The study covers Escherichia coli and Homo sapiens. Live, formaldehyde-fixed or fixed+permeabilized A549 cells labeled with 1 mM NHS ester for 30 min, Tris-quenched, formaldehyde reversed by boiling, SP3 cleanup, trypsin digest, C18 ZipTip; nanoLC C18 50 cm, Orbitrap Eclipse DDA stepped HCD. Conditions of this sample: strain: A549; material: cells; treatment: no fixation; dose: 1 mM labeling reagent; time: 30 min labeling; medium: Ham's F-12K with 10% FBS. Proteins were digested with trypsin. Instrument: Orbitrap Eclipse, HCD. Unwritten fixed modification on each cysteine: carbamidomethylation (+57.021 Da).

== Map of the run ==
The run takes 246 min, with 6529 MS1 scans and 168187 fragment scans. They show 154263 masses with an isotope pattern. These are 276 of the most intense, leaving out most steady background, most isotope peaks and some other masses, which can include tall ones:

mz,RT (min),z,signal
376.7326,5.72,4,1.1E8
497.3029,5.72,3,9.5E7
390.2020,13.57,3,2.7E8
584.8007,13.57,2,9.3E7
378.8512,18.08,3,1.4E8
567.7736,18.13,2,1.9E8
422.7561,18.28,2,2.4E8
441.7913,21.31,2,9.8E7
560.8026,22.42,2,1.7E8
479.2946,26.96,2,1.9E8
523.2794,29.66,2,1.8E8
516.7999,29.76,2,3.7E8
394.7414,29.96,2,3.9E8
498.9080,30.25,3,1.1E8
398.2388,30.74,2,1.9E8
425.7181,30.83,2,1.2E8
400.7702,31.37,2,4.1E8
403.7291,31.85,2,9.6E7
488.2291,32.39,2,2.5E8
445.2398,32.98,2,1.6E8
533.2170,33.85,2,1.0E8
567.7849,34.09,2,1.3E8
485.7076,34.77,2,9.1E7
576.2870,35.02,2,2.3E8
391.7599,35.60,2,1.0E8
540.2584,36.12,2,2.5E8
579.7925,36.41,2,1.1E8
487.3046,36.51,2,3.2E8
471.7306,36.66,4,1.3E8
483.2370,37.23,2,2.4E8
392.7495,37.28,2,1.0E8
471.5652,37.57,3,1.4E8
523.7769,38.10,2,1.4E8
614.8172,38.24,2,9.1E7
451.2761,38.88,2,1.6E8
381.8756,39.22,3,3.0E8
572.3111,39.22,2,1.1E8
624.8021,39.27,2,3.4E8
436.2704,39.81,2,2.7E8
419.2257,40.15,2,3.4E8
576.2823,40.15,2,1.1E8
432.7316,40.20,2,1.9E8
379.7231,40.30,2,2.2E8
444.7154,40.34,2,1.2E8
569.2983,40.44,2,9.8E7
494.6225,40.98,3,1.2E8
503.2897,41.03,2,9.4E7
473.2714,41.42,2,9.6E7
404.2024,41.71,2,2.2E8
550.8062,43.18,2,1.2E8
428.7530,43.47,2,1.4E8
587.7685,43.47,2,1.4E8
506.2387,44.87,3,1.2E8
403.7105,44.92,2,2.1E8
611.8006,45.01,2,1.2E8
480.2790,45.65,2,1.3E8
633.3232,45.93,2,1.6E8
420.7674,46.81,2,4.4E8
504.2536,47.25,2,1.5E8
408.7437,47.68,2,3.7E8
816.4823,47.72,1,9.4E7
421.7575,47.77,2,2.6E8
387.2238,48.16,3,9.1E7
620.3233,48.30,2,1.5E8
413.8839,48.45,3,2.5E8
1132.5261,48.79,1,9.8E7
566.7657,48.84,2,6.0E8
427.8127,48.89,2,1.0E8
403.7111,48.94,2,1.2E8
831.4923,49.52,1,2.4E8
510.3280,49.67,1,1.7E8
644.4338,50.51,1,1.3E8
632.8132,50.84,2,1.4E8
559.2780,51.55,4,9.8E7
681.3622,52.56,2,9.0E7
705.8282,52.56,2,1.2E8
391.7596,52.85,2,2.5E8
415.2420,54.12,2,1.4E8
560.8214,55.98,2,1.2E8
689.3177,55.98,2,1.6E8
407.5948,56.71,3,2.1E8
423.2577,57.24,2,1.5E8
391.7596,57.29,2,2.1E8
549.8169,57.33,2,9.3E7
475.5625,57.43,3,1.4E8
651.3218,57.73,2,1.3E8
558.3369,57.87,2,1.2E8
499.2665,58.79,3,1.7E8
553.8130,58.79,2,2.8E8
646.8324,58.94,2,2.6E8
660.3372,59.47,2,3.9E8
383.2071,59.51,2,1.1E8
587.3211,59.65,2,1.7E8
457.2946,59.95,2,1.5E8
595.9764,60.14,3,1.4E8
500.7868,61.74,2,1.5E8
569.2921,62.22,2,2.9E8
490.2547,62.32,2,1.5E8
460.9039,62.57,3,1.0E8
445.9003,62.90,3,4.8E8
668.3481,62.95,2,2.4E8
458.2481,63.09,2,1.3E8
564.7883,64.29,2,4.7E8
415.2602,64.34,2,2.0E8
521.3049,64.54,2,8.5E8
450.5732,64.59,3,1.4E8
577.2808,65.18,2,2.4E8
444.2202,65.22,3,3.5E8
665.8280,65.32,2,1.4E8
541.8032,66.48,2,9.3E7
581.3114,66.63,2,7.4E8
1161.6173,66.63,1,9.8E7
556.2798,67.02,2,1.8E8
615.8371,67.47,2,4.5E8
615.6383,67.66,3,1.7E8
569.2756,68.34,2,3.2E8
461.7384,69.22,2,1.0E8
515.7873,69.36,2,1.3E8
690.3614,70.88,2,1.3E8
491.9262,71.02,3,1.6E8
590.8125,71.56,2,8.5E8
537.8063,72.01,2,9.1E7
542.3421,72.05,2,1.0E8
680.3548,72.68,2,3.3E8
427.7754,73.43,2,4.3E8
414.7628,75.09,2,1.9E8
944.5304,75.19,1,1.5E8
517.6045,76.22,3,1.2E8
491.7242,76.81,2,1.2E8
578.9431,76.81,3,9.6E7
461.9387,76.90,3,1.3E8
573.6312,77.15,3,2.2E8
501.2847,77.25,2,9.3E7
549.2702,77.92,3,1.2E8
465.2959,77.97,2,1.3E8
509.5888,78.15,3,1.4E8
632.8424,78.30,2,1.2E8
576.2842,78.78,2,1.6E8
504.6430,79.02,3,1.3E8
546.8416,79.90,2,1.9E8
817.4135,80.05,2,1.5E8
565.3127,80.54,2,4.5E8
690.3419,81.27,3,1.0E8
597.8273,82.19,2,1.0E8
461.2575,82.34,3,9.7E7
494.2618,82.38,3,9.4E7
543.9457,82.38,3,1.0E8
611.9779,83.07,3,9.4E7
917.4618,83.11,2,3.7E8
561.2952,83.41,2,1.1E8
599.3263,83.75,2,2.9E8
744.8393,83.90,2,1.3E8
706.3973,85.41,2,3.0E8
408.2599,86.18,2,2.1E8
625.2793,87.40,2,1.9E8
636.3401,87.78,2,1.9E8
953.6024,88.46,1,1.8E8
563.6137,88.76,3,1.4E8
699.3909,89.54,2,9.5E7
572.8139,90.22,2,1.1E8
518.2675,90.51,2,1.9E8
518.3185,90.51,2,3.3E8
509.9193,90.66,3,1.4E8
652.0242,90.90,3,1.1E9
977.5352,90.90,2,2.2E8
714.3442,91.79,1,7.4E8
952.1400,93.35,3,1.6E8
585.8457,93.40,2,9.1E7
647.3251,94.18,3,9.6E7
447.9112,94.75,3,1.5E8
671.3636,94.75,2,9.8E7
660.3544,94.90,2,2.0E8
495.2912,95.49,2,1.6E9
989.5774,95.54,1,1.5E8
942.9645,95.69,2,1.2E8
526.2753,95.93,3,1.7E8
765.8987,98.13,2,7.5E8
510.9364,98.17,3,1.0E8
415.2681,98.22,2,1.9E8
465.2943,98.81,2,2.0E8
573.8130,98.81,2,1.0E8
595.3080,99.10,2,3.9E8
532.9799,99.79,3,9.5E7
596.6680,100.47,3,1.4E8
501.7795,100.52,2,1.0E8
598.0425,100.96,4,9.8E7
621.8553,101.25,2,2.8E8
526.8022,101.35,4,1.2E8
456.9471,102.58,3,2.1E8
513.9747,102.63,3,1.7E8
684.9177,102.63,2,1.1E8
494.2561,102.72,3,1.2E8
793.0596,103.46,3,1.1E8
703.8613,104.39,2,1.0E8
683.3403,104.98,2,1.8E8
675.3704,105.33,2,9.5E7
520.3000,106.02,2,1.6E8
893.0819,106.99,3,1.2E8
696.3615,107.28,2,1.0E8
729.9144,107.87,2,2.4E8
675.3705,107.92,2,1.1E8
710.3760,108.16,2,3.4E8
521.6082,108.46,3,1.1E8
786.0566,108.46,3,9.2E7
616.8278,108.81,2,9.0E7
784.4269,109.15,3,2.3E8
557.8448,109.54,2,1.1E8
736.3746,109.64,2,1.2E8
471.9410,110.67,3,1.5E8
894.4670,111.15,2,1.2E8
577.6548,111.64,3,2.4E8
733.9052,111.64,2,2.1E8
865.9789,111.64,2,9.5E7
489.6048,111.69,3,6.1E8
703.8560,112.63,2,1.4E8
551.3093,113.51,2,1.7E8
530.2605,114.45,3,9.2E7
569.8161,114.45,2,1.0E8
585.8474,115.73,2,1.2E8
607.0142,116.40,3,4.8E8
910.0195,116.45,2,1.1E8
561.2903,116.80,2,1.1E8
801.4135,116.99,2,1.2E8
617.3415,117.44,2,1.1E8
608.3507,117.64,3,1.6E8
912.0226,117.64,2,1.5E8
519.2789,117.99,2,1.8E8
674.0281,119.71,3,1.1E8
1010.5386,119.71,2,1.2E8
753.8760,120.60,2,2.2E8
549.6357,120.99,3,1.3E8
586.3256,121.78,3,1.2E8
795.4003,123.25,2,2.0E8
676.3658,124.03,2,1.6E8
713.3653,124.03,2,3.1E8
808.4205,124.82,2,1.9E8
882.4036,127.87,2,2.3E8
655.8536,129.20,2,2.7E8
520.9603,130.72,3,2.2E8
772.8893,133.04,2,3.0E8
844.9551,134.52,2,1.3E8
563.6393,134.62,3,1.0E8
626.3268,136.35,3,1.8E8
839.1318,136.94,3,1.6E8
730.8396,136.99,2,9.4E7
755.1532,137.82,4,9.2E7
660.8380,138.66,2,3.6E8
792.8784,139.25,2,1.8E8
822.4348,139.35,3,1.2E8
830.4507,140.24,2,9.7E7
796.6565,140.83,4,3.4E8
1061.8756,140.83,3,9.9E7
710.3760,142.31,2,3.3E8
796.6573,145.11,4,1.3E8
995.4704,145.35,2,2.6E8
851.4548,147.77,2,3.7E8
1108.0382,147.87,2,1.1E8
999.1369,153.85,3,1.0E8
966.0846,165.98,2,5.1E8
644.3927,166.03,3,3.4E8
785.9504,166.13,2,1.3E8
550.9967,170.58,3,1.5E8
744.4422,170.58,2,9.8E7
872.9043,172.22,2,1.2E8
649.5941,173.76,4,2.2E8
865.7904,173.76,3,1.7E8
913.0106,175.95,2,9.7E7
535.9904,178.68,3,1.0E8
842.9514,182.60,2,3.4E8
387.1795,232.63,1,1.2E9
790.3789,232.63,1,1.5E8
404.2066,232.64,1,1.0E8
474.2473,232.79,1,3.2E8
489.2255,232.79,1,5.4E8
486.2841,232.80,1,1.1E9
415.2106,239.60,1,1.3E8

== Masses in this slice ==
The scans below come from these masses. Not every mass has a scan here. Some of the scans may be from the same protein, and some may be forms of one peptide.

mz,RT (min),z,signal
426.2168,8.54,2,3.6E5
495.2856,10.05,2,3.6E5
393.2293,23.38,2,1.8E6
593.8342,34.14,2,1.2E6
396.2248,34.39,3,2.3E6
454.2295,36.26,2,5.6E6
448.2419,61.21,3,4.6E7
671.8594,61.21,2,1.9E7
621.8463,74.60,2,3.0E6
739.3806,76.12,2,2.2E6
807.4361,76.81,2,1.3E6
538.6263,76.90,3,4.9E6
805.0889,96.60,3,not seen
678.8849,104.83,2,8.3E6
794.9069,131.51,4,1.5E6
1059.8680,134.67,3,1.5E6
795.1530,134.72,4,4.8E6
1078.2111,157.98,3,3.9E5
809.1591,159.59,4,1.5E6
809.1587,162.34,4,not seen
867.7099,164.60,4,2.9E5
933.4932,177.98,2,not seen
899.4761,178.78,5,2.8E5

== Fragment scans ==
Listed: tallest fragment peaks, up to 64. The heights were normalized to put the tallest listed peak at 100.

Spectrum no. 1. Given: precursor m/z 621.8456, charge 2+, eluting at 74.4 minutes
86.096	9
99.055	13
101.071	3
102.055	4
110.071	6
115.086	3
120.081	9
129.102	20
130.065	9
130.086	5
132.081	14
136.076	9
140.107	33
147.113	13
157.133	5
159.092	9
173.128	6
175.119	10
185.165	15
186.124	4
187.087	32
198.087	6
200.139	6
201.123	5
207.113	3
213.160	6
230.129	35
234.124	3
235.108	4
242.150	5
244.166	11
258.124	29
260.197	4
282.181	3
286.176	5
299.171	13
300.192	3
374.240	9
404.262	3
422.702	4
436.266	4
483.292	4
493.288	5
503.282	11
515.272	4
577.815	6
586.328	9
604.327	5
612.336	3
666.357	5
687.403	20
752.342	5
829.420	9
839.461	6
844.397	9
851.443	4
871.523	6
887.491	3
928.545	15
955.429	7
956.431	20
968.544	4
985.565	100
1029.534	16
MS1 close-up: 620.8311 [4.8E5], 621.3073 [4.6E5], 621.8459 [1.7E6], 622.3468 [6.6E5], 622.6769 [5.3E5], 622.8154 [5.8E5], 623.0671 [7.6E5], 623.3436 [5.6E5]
What each peak is: {"147.113": "y1", "260.197": "y2", "374.240": "y3", "503.282": "y4", "687.403": "y5", "871.523": "y6", "436.266": "y6++", "928.545": "y7", "985.565": "y8", "493.288": "y8++", "586.328": "y9++", "258.124": "b2", "129.102": "y1-H2O", "130.086": "y1-NH3", "968.544": "y8-NH3", "577.815": "y9-NH3++", "851.443": "b7-H2O", "230.129": "a2", "242.150": "int. GK(+56.03)", "299.171": "int. GGK(+56.03)", "483.292": "int. GGK(+56.03)K(+56.03)", "612.336": "int. K(+56.03)K(+56.03)EN", "86.096": "Imm-L/I", "102.055": "Imm-E", "159.092": "Imm-W"}
Likeliest peptide: AWGGK(+56.03)K(+56.03)ENLK
ID confidence: good

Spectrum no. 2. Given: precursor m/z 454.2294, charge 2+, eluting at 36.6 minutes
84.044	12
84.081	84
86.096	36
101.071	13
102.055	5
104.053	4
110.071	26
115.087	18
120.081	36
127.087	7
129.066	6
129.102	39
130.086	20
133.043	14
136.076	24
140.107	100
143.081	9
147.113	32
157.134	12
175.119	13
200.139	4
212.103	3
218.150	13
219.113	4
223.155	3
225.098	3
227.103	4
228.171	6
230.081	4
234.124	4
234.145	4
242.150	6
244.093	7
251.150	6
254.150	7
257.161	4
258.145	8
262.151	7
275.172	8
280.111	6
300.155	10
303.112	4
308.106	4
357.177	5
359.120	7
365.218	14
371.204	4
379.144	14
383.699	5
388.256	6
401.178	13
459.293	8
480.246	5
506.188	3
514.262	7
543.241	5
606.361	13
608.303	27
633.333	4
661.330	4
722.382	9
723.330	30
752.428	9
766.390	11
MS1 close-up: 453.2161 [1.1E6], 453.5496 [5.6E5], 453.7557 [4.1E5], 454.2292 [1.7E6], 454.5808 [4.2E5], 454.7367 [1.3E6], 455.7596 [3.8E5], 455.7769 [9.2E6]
What each peak is: {"147.113": "y1", "218.150": "y2", "365.218": "y3", "480.246": "y4", "608.303": "y6", "723.330": "y7", "300.155": "b2", "357.177": "b3", "543.241": "b5", "129.102": "y1-H2O", "130.086": "y1-NH3", "200.139": "y2-H2O", "157.134": "a1", "244.093": "int. DGA", "359.120": "int. DGAD", "84.081": "Imm-K-NH3", "120.081": "Imm-F"}
Likeliest peptide: K(+56.03)DGADFAK
ID confidence: good
Not ruled out: (+56.03)-KDGADFAK, speculative
The site of the modification is ambiguous.

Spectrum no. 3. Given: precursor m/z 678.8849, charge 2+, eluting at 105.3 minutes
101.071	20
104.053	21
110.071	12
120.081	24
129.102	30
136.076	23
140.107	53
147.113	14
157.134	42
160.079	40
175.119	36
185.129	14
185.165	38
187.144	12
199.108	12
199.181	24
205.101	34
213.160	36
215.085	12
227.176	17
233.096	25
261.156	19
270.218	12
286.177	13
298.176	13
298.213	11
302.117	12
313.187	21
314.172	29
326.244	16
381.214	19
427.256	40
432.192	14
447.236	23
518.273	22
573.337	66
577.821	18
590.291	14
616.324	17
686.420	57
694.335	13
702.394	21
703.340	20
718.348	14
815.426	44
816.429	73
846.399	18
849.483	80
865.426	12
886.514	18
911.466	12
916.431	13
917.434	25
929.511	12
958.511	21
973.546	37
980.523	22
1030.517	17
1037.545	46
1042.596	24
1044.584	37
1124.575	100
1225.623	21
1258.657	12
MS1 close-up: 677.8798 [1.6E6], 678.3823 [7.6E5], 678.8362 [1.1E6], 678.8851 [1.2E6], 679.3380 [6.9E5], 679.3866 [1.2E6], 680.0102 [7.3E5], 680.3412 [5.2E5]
What each peak is: {"147.113": "y1", "261.156": "y3", "447.236": "y4", "518.273": "y5", "702.394": "y6", "886.514": "y8", "973.546": "y9", "1044.584": "y10", "185.129": "b2", "313.187": "b3", "129.102": "y1-H2O", "577.821": "y11-H2O++", "157.134": "a2", "101.071": "Imm-Q"}
Likeliest peptide: ALQASALK(+56.03)AWGGK
ID confidence: good

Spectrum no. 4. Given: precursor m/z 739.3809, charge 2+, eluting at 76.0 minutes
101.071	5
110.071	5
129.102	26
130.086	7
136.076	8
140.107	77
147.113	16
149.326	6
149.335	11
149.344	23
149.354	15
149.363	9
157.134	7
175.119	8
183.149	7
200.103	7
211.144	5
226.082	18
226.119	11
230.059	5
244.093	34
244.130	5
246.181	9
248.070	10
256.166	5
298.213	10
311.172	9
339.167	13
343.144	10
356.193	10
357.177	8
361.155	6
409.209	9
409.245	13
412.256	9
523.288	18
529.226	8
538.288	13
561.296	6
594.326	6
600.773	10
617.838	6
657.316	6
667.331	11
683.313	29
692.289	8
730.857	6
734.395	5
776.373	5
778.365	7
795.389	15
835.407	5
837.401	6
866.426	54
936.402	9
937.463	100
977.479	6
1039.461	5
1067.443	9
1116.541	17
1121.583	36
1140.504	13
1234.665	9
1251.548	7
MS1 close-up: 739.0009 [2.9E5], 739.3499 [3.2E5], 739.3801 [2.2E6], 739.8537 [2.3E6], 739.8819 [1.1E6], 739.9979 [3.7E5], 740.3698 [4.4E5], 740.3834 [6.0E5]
What each peak is: {"147.113": "y1", "246.181": "y2", "409.245": "y3", "538.288": "y4", "667.331": "y5", "795.389": "y6", "866.426": "y7", "937.463": "y8", "1121.583": "y9", "561.296": "y9++", "1234.665": "y10", "617.838": "y10++", "244.093": "b2", "357.177": "b3", "129.102": "y1-H2O", "130.086": "y1-NH3", "778.365": "y6-NH3", "226.082": "b2-H2O", "339.167": "b3-H2O", "523.288": "b4-H2O", "594.326": "b5-H2O", "200.103": "int. AQ", "256.166": "int. K(+56.03)A", "298.213": "int. LK(+56.03)", "412.256": "int. NLK(+56.03)", "101.071": "Imm-Q", "136.076": "Imm-Y"}
Likeliest peptide: ENLK(+56.03)AAQEEYVK
ID confidence: good

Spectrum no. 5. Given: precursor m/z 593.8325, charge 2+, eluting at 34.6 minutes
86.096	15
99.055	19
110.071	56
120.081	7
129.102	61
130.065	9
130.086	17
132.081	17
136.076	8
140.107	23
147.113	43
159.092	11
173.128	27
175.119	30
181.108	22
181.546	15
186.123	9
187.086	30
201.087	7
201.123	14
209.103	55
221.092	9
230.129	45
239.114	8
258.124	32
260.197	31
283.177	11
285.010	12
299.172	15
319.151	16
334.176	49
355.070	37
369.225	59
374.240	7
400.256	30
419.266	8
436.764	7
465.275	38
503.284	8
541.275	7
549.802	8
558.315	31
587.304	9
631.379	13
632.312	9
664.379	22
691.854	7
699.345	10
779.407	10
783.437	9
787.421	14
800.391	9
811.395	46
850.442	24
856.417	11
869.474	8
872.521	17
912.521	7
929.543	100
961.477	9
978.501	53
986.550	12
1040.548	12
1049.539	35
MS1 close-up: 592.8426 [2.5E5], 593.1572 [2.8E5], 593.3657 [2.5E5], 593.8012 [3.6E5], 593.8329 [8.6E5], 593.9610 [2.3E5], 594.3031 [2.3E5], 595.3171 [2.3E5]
Compared with scan 1, this peptide measures about 56.03 Da lighter. Shared peaks include scan 1's b2, y1, y2, y3 and y4. Shifted by that mass, divided by the ion's charge: that scan's y5 to 631.379, y7 to 872.521, y8 to 929.543, y8++ to 465.275, y9++ to 558.315.
What each peak is: {"147.113": "y1", "260.197": "y2", "374.240": "y3", "503.284": "y4", "631.379": "y5", "872.521": "y7", "436.764": "y7++", "929.543": "y8", "465.275": "y8++", "558.315": "y9++", "258.124": "b2", "1040.548": "b9", "129.102": "y1-H2O", "130.086": "y1-NH3", "912.521": "y8-NH3", "549.802": "y9-NH3++", "230.129": "a2", "299.172": "int. GGK(+56.03)", "86.096": "Imm-L/I", "159.092": "Imm-W"}
Likeliest peptide: AWGGK(+56.03)KENLK
ID confidence: good

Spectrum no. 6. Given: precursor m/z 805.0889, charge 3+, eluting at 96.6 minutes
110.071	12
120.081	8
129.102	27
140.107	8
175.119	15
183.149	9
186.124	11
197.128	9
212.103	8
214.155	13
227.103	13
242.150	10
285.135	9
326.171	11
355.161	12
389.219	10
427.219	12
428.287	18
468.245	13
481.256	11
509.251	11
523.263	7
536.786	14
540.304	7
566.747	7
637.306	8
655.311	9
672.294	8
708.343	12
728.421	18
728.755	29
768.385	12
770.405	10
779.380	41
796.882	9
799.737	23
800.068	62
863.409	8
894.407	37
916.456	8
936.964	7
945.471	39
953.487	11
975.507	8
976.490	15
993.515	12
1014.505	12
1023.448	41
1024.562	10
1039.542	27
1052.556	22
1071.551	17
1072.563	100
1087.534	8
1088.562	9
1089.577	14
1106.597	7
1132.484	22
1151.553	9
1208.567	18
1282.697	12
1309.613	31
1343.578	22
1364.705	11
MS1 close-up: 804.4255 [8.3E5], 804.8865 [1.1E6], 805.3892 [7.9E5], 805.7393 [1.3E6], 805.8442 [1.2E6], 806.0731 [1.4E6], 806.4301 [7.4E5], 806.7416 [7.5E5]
What each peak is: {"975.507": "y9", "1072.563": "y10", "536.786": "y10++", "708.343": "b6", "1039.542": "b8", "129.102": "y1-H2O", "768.385": "b13-NH3++", "120.081": "Imm-F"}
Likeliest peptide: QPPDRNK(+56.03)FTSIPDAMDIVLAK via the M+1 peak
ID confidence: speculative

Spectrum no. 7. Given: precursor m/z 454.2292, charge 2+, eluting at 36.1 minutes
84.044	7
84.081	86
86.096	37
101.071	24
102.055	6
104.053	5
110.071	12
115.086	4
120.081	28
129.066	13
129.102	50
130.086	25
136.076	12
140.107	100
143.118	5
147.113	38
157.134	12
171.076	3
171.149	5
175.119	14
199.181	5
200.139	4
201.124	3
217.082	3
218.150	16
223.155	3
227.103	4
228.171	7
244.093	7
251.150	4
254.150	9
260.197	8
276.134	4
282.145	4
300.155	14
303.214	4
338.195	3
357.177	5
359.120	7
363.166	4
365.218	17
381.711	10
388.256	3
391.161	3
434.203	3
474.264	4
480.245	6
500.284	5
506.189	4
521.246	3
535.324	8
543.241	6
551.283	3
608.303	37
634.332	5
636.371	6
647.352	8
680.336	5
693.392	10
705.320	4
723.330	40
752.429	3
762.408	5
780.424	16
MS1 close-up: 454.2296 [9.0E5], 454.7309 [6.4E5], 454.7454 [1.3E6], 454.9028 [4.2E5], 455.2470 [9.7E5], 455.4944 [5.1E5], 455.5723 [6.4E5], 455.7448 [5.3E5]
What each peak is: {"147.113": "y1", "218.150": "y2", "365.218": "y3", "480.245": "y4", "551.283": "y5", "608.303": "y6", "723.330": "y7", "300.155": "b2", "357.177": "b3", "543.241": "b5", "129.102": "y1-H2O", "130.086": "y1-NH3", "200.139": "y2-H2O", "201.124": "y2-NH3", "705.320": "y7-H2O", "282.145": "b2-H2O", "157.134": "a1", "244.093": "int. DGA", "359.120": "int. DGAD", "391.161": "int. GADF", "84.081": "Imm-K-NH3", "120.081": "Imm-F"}
Likeliest peptide: K(+56.03)DGADFAK
ID confidence: tentative
Not ruled out: (+56.03)-KDGADFAK, tentative
The site of the modification is ambiguous.

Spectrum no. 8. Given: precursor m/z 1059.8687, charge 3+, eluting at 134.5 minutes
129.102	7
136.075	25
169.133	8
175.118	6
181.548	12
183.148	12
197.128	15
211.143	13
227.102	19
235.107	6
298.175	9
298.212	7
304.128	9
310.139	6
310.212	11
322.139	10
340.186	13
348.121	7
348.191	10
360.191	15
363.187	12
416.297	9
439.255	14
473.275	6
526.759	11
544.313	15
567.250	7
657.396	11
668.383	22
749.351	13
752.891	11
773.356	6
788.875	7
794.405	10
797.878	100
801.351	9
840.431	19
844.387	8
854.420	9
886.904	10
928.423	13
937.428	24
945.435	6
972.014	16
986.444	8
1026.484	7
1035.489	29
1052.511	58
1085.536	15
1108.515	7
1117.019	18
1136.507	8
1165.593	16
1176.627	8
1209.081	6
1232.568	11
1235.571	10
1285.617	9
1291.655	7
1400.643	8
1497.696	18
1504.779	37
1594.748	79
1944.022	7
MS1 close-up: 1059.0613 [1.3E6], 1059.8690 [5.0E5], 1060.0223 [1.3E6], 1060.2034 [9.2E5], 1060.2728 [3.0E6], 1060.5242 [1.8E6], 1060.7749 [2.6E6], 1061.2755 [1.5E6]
What each peak is: {"175.118": "y1", "416.297": "y3", "668.383": "y5", "840.431": "y7", "1052.511": "y9", "526.759": "y9++", "1165.593": "y10", "1504.779": "y13", "752.891": "y13++", "972.014": "y17++", "235.107": "b2", "322.139": "b3", "1136.507": "b10", "1235.571": "b11", "1035.489": "y9-NH3", "304.128": "b3-H2O", "1108.515": "a10", "310.212": "int. IVP", "340.186": "int. PEI", "439.255": "int. PIVE", "136.075": "Imm-Y"}
Likeliest peptide: YASICQQN(+0.98)GIVPIVEPEILPDGDHDLKR
ID confidence: good

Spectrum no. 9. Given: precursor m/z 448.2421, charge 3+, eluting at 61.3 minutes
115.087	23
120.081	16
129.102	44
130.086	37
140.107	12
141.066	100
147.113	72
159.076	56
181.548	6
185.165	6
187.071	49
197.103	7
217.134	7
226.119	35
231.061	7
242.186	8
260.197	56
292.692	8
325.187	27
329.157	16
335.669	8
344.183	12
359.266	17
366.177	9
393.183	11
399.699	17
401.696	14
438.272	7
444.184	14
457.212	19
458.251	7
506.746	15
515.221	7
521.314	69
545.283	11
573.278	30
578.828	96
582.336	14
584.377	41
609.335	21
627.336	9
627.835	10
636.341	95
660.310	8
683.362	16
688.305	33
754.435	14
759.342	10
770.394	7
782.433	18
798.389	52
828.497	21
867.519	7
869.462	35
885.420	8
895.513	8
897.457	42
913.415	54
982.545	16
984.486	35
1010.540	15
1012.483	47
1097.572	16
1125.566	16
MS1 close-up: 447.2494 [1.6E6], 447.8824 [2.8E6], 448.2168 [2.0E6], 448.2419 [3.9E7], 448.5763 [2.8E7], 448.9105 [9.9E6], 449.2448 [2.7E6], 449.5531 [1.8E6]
What each peak is: {"147.113": "y1", "260.197": "y2", "359.266": "y3", "584.377": "y5", "292.692": "y5++", "828.497": "y7", "521.314": "y9++", "578.828": "y10++", "636.341": "y11++", "187.071": "b2", "515.221": "b5", "759.342": "b7", "129.102": "y1-H2O", "130.086": "y1-NH3", "242.186": "y2-H2O", "627.336": "y11-H2O++", "159.076": "a2", "226.119": "int. PQ", "231.061": "int. DD", "325.187": "int. PQV", "329.157": "int. DGR", "438.272": "int. PQVI", "444.184": "int. DDGR", "458.251": "int. GRPF", "120.081": "Imm-F", "627.835": "y11-H2O++ isotope"}
Likeliest peptide: ADDGRPFPQVIK
ID confidence: firm

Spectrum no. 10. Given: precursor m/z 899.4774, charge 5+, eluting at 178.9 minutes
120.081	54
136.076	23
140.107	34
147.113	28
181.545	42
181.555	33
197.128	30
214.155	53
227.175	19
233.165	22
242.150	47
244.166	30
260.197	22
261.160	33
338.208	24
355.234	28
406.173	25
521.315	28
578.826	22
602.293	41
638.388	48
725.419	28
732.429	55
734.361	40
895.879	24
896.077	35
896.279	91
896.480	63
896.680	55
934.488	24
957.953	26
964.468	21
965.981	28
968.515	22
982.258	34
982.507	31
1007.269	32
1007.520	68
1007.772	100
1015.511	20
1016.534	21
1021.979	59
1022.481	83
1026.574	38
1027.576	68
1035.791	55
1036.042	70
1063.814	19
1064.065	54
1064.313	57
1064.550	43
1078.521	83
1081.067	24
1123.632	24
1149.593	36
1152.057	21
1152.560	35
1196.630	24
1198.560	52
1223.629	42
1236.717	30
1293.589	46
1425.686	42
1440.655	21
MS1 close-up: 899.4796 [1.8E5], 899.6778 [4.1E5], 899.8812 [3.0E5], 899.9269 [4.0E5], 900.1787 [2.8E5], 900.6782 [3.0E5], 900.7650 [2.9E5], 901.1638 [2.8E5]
What each peak is: none
Likeliest peptide: no reliable match

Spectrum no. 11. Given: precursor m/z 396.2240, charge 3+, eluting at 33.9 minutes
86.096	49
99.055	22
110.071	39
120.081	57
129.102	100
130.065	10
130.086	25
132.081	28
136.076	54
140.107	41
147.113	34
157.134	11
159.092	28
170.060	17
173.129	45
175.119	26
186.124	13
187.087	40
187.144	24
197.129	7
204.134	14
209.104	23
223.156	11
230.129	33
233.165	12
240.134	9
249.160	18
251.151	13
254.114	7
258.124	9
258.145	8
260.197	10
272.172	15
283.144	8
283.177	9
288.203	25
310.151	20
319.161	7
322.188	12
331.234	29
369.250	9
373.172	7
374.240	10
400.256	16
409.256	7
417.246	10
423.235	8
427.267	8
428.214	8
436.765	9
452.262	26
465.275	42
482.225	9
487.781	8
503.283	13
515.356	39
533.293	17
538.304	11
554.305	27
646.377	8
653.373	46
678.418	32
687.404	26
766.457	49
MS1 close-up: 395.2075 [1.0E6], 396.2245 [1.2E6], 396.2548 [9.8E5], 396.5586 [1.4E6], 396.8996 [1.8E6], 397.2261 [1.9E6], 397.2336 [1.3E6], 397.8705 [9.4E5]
The same neutral mass as scan 5, in a different charge state. A modification may sit on another residue here, which would move the fragments between the two sites. Shared peaks include that scan's b2, y1, y2, y3, y4, y7++ and y8++.
What each peak is: {"147.113": "y1", "260.197": "y2", "374.240": "y3", "503.283": "y4", "687.404": "y5", "436.765": "y7++", "465.275": "y8++", "258.124": "b2", "129.102": "y1-H2O", "130.086": "y1-NH3", "230.129": "a2", "427.267": "int. GGKK(+56.03)", "428.214": "int. K(+56.03)EN", "86.096": "Imm-L/I", "159.092": "Imm-W"}
Likeliest peptide: AWGGKK(+56.03)ENLK
ID confidence: good

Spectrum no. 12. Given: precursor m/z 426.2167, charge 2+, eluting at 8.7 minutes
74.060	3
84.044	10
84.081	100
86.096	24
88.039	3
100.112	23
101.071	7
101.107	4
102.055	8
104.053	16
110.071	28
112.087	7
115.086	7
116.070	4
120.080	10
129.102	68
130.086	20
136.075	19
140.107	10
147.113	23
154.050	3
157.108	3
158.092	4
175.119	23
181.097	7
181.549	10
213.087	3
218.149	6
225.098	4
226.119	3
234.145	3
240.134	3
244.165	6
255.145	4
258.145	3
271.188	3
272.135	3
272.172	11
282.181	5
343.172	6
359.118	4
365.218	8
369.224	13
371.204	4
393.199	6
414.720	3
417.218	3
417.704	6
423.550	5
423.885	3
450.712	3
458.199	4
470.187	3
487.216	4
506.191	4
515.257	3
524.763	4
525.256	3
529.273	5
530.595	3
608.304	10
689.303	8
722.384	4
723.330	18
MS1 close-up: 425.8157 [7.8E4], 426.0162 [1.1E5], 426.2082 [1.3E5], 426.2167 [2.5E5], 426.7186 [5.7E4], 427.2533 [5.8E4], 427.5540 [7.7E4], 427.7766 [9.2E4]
Compared with scan 2, the neutral mass is about 56.03 Da lighter. Recurring here: that scan's y1, y2, y3, y6 and y7. Moved by the same mass: scan 2's b5 to 487.216.
What each peak is: {"147.113": "y1", "218.149": "y2", "365.218": "y3", "608.304": "y6", "723.330": "y7", "487.216": "b5", "129.102": "y1-H2O", "130.086": "y1-NH3", "226.119": "b2-H2O", "470.187": "b5-NH3", "101.107": "a1", "417.704": "prec-NH3++", "84.081": "Imm-K-NH3", "88.039": "Imm-D", "120.080": "Imm-F"}
Likeliest peptide: KDGADFAK
ID confidence: firm

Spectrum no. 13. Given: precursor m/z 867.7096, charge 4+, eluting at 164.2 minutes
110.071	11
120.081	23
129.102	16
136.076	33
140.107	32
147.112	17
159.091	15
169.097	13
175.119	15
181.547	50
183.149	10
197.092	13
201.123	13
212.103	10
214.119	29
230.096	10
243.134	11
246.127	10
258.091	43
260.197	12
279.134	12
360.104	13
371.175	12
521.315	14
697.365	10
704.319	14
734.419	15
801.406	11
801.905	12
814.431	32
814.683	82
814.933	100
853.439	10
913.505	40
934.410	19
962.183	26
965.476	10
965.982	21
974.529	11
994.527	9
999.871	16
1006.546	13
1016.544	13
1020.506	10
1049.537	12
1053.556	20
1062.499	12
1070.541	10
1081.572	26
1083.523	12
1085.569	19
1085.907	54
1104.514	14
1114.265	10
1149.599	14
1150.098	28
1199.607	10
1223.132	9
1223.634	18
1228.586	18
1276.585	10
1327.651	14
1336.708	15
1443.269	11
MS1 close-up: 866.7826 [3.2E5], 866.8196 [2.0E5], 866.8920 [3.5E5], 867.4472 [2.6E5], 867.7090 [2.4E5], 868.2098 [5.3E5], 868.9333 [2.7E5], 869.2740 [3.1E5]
What each peak is: {"147.112": "y1", "260.197": "y2", "521.315": "y9++", "1016.544": "y17++", "1149.599": "y19++", "1223.132": "y20++", "962.183": "y25+++", "999.871": "y26+++", "1085.569": "y28+++", "814.431": "y28++++", "214.119": "b2", "129.102": "y1-H2O", "197.092": "b2-NH3", "1006.546": "b10-NH3", "371.175": "int. PCI", "110.071": "Imm-H", "120.081": "Imm-F", "136.076": "Imm-Y", "814.683": "y28++++ isotope", "814.933": "y28++++ 2nd isotope", "1085.907": "y28+++ isotope", "1150.098": "y19++ isotope", "1223.634": "y20++ isotope"}
Likeliest peptide: VNPCIGGVILFHETLYQK(+56.03)ADDGRPFPQVIK
ID confidence: speculative

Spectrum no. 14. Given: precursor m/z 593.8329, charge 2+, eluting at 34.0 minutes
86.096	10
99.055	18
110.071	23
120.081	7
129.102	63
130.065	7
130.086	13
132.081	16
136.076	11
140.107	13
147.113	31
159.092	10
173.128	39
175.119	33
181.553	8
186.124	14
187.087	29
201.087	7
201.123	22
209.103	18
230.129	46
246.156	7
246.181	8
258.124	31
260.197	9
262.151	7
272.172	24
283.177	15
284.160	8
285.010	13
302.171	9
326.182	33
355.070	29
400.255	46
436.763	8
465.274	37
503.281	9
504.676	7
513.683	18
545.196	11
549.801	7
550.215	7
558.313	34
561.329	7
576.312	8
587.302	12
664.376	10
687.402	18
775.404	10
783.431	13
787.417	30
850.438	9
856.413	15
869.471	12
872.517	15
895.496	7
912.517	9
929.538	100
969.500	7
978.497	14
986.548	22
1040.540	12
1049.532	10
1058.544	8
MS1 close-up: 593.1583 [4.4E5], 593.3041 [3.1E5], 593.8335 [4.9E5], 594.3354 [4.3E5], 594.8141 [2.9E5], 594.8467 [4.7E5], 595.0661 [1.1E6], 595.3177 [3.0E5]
Same precursor as scan 5. A modification may sit on another residue here, which would move the fragments between the two sites. Recurring here: that scan's y1, y2, y4, y7, y7++, y8, y8++ and y9++.
What each peak is: {"147.113": "y1", "260.197": "y2", "503.281": "y4", "687.402": "y5", "872.517": "y7", "436.763": "y7++", "929.538": "y8", "465.274": "y8++", "558.313": "y9++", "258.124": "b2", "129.102": "y1-H2O", "130.086": "y1-NH3", "912.517": "y8-NH3", "549.801": "y9-NH3++", "230.129": "a2", "86.096": "Imm-L/I", "159.092": "Imm-W"}
Likeliest peptide: AWGGKK(+56.03)ENLK
ID confidence: good

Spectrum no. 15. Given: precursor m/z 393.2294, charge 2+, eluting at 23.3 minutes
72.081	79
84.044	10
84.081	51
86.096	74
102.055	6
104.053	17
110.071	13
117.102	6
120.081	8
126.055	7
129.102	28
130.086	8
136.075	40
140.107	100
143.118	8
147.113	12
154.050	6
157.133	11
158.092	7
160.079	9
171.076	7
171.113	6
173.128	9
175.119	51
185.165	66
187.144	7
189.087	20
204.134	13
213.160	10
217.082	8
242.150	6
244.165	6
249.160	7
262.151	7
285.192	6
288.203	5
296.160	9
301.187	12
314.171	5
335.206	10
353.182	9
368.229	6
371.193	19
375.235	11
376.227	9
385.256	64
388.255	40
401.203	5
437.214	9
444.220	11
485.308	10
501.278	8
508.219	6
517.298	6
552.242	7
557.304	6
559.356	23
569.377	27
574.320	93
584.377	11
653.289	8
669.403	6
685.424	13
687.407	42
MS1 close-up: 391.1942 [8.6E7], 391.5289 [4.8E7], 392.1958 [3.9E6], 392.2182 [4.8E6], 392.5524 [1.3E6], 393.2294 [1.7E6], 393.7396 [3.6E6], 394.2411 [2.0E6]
What each peak is: {"175.119": "y1", "288.203": "y2", "385.256": "y3", "569.377": "y5", "285.192": "y5++", "217.082": "b2", "401.203": "b4", "158.092": "y1-NH3", "368.229": "y3-NH3", "189.087": "a2", "86.096": "Imm-L/I"}
Likeliest peptide: TDAIPIR
ID confidence: good

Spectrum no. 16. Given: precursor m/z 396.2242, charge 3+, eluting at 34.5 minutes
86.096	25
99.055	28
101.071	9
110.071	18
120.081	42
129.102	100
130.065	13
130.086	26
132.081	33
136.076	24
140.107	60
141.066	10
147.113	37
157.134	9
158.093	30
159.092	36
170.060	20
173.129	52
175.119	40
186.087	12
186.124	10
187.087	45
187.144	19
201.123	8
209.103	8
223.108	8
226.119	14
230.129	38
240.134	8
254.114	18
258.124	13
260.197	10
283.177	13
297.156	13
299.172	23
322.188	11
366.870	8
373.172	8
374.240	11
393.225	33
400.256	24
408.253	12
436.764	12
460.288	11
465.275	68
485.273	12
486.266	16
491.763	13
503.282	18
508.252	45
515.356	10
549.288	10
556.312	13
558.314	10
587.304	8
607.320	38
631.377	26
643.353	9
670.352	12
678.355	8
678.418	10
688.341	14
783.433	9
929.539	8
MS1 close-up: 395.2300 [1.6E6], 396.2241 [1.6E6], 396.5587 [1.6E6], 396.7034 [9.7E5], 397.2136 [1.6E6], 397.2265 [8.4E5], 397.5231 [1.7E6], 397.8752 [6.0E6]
Same neutral mass as scan 5, at another charge and at about the same time. Shared peaks include scan 5's y2, y3, y4, y5, y7++, y8, y8++ and y9++.
What each peak is: {"147.113": "y1", "260.197": "y2", "374.240": "y3", "503.282": "y4", "631.377": "y5", "408.253": "y6++", "436.764": "y7++", "929.539": "y8", "465.275": "y8++", "558.314": "y9++", "258.124": "b2", "129.102": "y1-H2O", "130.086": "y1-NH3", "485.273": "y4-H2O", "230.129": "a2", "299.172": "int. GGK(+56.03)", "556.312": "int. K(+56.03)KEN", "86.096": "Imm-L/I", "159.092": "Imm-W"}
Likeliest peptide: AWGGK(+56.03)KENLK
ID confidence: good

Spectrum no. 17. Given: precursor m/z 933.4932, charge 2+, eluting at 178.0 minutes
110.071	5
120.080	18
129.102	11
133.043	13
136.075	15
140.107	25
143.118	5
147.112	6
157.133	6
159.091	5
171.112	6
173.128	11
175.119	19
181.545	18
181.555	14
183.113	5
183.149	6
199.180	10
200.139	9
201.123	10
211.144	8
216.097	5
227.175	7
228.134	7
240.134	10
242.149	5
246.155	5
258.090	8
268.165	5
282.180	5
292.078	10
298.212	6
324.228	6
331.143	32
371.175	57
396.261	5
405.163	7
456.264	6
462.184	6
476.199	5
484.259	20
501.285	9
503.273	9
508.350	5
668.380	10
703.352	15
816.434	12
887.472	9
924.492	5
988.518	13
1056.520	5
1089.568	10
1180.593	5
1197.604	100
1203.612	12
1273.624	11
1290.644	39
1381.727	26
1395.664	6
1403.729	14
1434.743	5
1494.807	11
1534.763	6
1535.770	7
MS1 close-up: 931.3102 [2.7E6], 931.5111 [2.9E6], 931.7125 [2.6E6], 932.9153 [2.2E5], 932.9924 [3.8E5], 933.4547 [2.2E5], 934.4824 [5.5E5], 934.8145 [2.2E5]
What each peak is: {"175.119": "y1", "1197.604": "y10", "1381.727": "y11", "1494.807": "y12", "258.090": "b2", "371.175": "b3", "484.259": "b4", "668.380": "b5", "133.043": "a1", "456.264": "a4", "183.149": "int. PL-CO", "199.180": "int. LL-CO", "211.144": "int. PL", "227.175": "int. LL", "282.180": "int. K(+56.03)P", "298.212": "int. LK(+56.03)", "324.228": "int. PLL", "508.350": "int. PLLK(+56.03)", "120.080": "Imm-F", "136.075": "Imm-Y", "159.091": "Imm-W"}
Likeliest peptide: CPLLK(+56.03)PWALTFSYGR via the M+1 peak
ID confidence: tentative

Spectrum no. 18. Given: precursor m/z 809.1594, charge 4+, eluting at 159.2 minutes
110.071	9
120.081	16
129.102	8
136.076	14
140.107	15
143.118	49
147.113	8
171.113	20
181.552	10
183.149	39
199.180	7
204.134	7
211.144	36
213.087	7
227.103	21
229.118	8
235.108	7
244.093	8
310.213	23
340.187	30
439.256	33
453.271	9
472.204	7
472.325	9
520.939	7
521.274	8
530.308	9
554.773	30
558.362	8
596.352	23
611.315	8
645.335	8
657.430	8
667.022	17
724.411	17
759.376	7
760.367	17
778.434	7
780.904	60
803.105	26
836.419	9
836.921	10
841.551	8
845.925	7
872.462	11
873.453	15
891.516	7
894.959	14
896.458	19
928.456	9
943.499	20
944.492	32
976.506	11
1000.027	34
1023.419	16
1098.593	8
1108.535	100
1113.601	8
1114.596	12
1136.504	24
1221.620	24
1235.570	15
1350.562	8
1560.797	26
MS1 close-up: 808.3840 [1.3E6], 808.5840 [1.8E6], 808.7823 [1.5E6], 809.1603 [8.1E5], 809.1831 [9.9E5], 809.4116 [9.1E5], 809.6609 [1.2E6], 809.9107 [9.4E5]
What each peak is: {"472.325": "y3", "724.411": "y5", "896.458": "y7", "1108.535": "y9", "554.773": "y9++", "1221.620": "y10", "611.315": "y10++", "1560.797": "y13", "780.904": "y13++", "520.939": "y13+++", "894.959": "y15++", "1000.027": "y17++", "667.022": "y17+++", "235.108": "b2", "1023.419": "b9", "1136.504": "b10", "1235.570": "b11", "836.419": "y14-H2O++", "143.118": "int. GI-CO", "171.113": "int. GI", "183.149": "int. PI-CO", "211.144": "int. PI", "213.087": "int. PD", "227.103": "int. EP", "229.118": "int. VE", "244.093": "int. QN(+0.98)", "310.213": "int. IVP", "340.187": "int. PEI", "439.256": "int. PIVE", "453.271": "int. PEIL", "110.071": "Imm-H", "136.076": "Imm-Y", "521.274": "y13+++ isotope", "836.921": "y14-H2O++ isotope"}
Likeliest peptide: YASICQQN(+0.98)GIVPIVEPEILPDGDHDLK(+56.03)R
ID confidence: speculative

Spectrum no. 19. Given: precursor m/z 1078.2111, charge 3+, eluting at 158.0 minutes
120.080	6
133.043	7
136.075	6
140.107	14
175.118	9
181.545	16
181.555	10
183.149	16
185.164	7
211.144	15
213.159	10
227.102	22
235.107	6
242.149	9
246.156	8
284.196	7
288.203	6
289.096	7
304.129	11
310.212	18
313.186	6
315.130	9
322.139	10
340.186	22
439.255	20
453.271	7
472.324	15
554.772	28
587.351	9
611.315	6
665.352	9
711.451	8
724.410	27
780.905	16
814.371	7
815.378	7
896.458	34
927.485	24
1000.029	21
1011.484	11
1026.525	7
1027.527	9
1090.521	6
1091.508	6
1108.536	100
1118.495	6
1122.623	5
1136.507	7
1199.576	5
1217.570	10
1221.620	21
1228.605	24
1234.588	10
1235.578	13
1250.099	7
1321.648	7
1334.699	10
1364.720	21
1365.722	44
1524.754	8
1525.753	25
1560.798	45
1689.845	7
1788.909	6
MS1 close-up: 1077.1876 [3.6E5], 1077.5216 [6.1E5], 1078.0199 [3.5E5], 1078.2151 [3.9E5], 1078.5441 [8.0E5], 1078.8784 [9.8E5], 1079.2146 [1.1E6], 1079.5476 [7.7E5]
Against scan 8, the neutral mass is about 55.03 Da heavier. Shared peaks include that scan's b2, b3 and y1.
What each peak is: {"175.118": "y1", "472.324": "y3", "587.351": "y4", "724.410": "y5", "896.458": "y7", "1011.484": "y8", "1108.536": "y9", "554.772": "y9++", "1221.620": "y10", "611.315": "y10++", "1334.699": "y11", "1560.798": "y13", "780.905": "y13++", "1689.845": "y14", "1788.909": "y15", "1000.029": "y17++", "235.107": "b2", "322.139": "b3", "1234.588": "b11", "1090.521": "y9-H2O", "1091.508": "y9-NH3", "304.129": "b3-H2O", "1118.495": "b10-NH3", "1217.570": "b11-NH3", "183.149": "int. PI-CO", "185.164": "int. IV-CO", "211.144": "int. PI", "213.159": "int. IV", "227.102": "int. EP", "289.096": "int. CQ", "310.212": "int. IVP", "340.186": "int. PEI", "439.255": "int. PIVE", "453.271": "int. PEIL", "665.352": "int. PIVEPE", "133.043": "Imm-C(cam)", "136.075": "Imm-Y"}
Likeliest peptide: YASICQQNGIVPIVEPEILPDGDHDLK(+56.03)R
ID confidence: good

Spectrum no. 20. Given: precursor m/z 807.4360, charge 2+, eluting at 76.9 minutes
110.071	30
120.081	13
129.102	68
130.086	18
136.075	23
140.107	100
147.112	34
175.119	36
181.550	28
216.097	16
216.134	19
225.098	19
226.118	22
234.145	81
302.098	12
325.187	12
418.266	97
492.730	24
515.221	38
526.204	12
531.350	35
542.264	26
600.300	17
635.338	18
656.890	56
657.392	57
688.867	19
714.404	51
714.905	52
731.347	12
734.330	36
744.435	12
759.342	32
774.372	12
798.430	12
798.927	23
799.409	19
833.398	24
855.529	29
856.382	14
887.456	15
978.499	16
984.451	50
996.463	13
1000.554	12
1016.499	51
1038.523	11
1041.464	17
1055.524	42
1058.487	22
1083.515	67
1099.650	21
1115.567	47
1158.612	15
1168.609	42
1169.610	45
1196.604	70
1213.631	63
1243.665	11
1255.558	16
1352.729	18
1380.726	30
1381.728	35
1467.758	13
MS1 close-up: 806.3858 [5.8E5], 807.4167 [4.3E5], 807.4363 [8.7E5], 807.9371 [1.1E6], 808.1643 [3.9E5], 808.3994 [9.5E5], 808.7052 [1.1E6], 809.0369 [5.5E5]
Relative to scan 9, this peptide measures about 271.15 Da heavier. The peaks in common include scan 9's b5, b7 and y1. Moved by the same mass, divided by the ion's charge: scan 9's y2 to 531.350 (y4 here), y5 to 855.529 (y7 here), y7 to 1099.650 (y9 here), y9++ to 656.890 (y11++ here), y10++ to 714.404 (y12++ here).
What each peak is: {"147.112": "y1", "234.145": "y2", "418.266": "y3", "531.350": "y4", "855.529": "y7", "1099.650": "y9", "656.890": "y11++", "714.404": "y12++", "302.098": "b3", "515.221": "b5", "759.342": "b7", "984.451": "b9", "492.730": "b9++", "1083.515": "b10", "542.264": "b10++", "1196.604": "b11", "1380.726": "b12", "1467.758": "b13", "129.102": "y1-H2O", "130.086": "y1-NH3", "216.134": "y2-H2O", "731.347": "a7", "1055.524": "a10", "1168.609": "a11", "1352.729": "a12", "798.430": "prec-H2O++", "798.927": "prec-NH3++", "226.118": "int. PQ", "325.187": "int. PQV", "120.081": "Imm-F", "657.392": "y11++ isotope", "714.905": "y12++ isotope", "1169.610": "a11 isotope", "1381.728": "b12 isotope"}
Likeliest peptide: ADDGRPFPQVIK(+56.03)SK
ID confidence: good

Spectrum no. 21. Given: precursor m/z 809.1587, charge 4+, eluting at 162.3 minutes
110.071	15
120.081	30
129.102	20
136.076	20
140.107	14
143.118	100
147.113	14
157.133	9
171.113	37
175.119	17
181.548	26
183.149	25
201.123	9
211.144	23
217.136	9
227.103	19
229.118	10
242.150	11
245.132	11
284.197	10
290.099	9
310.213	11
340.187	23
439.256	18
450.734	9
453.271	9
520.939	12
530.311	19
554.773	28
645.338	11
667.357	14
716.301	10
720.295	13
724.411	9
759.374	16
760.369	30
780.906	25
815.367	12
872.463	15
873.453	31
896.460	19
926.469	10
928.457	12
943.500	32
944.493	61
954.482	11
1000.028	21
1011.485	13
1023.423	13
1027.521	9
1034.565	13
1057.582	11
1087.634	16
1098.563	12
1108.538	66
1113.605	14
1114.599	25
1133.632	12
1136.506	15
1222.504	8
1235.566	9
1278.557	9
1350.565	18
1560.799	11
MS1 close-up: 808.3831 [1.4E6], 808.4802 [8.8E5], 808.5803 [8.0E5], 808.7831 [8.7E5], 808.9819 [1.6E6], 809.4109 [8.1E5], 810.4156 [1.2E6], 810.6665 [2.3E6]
What each peak is: {"175.119": "y1", "724.411": "y5", "896.460": "y7", "1011.485": "y8", "1108.538": "y9", "554.773": "y9++", "1560.799": "y13", "780.906": "y13++", "520.939": "y13+++", "1000.028": "y17++", "1023.423": "b9", "1136.506": "b10", "1235.566": "b11", "310.213": "int. IVP", "340.187": "int. PEI", "439.256": "int. PIVE", "453.271": "int. PEIL", "110.071": "Imm-H", "136.076": "Imm-Y"}
Likeliest peptide: YASICQQN(+0.98)GIVPIVEPEILPDGDHDLK(+56.03)R
ID confidence: speculative

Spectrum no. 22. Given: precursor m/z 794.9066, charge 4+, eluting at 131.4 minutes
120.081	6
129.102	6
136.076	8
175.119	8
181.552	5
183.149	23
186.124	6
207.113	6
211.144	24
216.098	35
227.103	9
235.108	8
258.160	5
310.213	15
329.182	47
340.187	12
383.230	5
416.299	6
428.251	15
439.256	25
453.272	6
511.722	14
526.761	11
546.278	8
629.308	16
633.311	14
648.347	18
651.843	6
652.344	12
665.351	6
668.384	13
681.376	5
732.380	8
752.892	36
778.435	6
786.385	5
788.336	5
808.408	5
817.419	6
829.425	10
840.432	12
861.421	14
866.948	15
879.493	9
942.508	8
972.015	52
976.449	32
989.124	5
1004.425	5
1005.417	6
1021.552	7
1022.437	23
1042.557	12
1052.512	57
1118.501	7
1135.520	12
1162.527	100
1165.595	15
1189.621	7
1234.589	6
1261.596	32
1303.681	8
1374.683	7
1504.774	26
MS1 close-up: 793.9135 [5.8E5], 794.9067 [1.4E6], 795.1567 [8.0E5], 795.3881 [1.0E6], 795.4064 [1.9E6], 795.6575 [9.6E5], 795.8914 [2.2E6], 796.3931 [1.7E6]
Against scan 8, this peptide measures about 0.99 Da lighter. Recurring here: scan 8's y5, y7, y9, y9++, y10, y13, y13++ and y17++. Shifted by that mass: scan 8's b10 to 1135.520, b11 to 1234.589.
What each peak is: {"175.119": "y1", "416.299": "y3", "668.384": "y5", "840.432": "y7", "1052.512": "y9", "526.761": "y9++", "1165.595": "y10", "1504.774": "y13", "752.892": "y13++", "817.419": "y14++", "866.948": "y15++", "972.015": "y17++", "648.347": "y17+++", "1021.552": "y18++", "235.108": "b2", "1022.437": "b9", "1135.520": "b10", "1234.589": "b11", "808.408": "y14-H2O++", "1004.425": "b9-H2O", "1005.417": "b9-NH3", "1118.501": "b10-NH3", "207.113": "a2", "310.213": "int. IVP", "340.187": "int. PEI", "439.256": "int. PIVE", "453.272": "int. PEIL", "665.351": "int. PIVEPE", "136.076": "Imm-Y"}
Likeliest peptide: YASICQQNGIVPIVEPEILPDGDHDLKR
ID confidence: good
Probable co-eluting peptide: TNLVWDEVSGQWR (2+, m/z 795.39): b2 216.098, b3 329.182, b4 428.251, y4 546.278, y5 633.311, y6 732.380, y7 861.421, y8 976.449, y9 1162.527, y10 1261.596, y11 1374.683

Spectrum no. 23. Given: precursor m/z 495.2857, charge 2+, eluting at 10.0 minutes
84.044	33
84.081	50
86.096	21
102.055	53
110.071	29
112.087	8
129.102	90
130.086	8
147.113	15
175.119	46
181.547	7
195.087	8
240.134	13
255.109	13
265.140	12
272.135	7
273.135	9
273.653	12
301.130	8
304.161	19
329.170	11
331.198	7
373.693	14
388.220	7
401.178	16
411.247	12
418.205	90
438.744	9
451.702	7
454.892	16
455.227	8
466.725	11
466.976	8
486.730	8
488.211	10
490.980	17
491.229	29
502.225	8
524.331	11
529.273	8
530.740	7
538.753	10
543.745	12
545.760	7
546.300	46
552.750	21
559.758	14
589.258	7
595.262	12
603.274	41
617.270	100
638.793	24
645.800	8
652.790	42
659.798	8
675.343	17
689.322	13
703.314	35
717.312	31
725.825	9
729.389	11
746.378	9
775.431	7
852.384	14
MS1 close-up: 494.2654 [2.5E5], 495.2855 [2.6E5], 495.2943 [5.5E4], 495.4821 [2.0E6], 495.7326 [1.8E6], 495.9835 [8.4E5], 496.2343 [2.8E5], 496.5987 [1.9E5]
What each peak is: {"175.119": "y1", "411.247": "y3", "524.331": "y4", "331.198": "y5++", "775.431": "y6", "388.220": "y6++", "438.744": "y7++", "86.096": "Imm-L/I", "110.071": "Imm-H", "112.087": "Imm-R-NH3"}
Likeliest peptide: ITNHIHVR
ID confidence: good

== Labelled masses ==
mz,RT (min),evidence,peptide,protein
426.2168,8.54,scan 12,KDGADFAK,ALDOA (or a close relative)
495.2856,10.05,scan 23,ITNHIHVR,MCM2
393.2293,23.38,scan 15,TDAIPIR,NEB
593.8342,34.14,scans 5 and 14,AWGGK(+56.03)KENLK,ALDOA
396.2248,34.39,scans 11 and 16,AWGGK(+56.03)KENLK,ALDOA
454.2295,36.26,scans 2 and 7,K(+56.03)DGADFAK (site uncertain),ALDOA (or a close relative)
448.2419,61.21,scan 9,ADDGRPFPQVIK,ALDOA
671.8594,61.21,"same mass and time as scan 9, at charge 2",ADDGRPFPQVIK,ALDOA
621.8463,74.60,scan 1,AWGGK(+56.03)K(+56.03)ENLK,ALDOA
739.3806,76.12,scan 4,ENLK(+56.03)AAQEEYVK,ALDOA
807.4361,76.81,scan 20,ADDGRPFPQVIK(+56.03)SK,ALDOA
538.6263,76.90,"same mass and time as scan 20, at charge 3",ADDGRPFPQVIK(+56.03)SK,ALDOA
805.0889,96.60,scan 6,QPPDRNK(+56.03)FTSIPDAMDIVLAK via the M+1 peak (only a guess),"NEB, if the peptide is right"
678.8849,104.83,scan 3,ALQASALK(+56.03)AWGGK,ALDOA
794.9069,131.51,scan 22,YASICQQNGIVPIVEPEILPDGDHDLKR,ALDOA (or a close relative)
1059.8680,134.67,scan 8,YASICQQN(+0.98)GIVPIVEPEILPDGDHDLKR,ALDOA (or a close relative)
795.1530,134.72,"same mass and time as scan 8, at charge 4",YASICQQN(+0.98)GIVPIVEPEILPDGDHDLKR,ALDOA (or a close relative)
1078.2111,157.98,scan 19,YASICQQNGIVPIVEPEILPDGDHDLK(+56.03)R,ALDOA (or a close relative)
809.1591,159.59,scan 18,YASICQQN(+0.98)GIVPIVEPEILPDGDHDLK(+56.03)R (only a guess),"ALDOA (or a close relative), if the peptide is right"
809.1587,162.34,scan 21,YASICQQN(+0.98)GIVPIVEPEILPDGDHDLK(+56.03)R (only a guess),"ALDOA (or a close relative), if the peptide is right"
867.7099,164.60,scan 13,VNPCIGGVILFHETLYQK(+56.03)ADDGRPFPQVIK (only a guess),"ALDOA, if the peptide is right"
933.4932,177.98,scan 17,CPLLK(+56.03)PWALTFSYGR via the M+1 peak (only a guess),"ALDOA, if the peptide is right"
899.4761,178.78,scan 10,unassigned,-

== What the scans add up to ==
- Scans 1, 2, 3, 4, 5, 7, 8, 9, 11, 12, 14, 16, 19, 20 and 22: 7 peptides of Fructose-bisphosphate aldolase A (ALDOA, P04075). These scans cover residues 88-101, 140-147, 174-201 and 305-330 of its 364 residues. 2 of the peptides could also come from a close relative. Scans 13, 17, 18 and 21 may belong here too.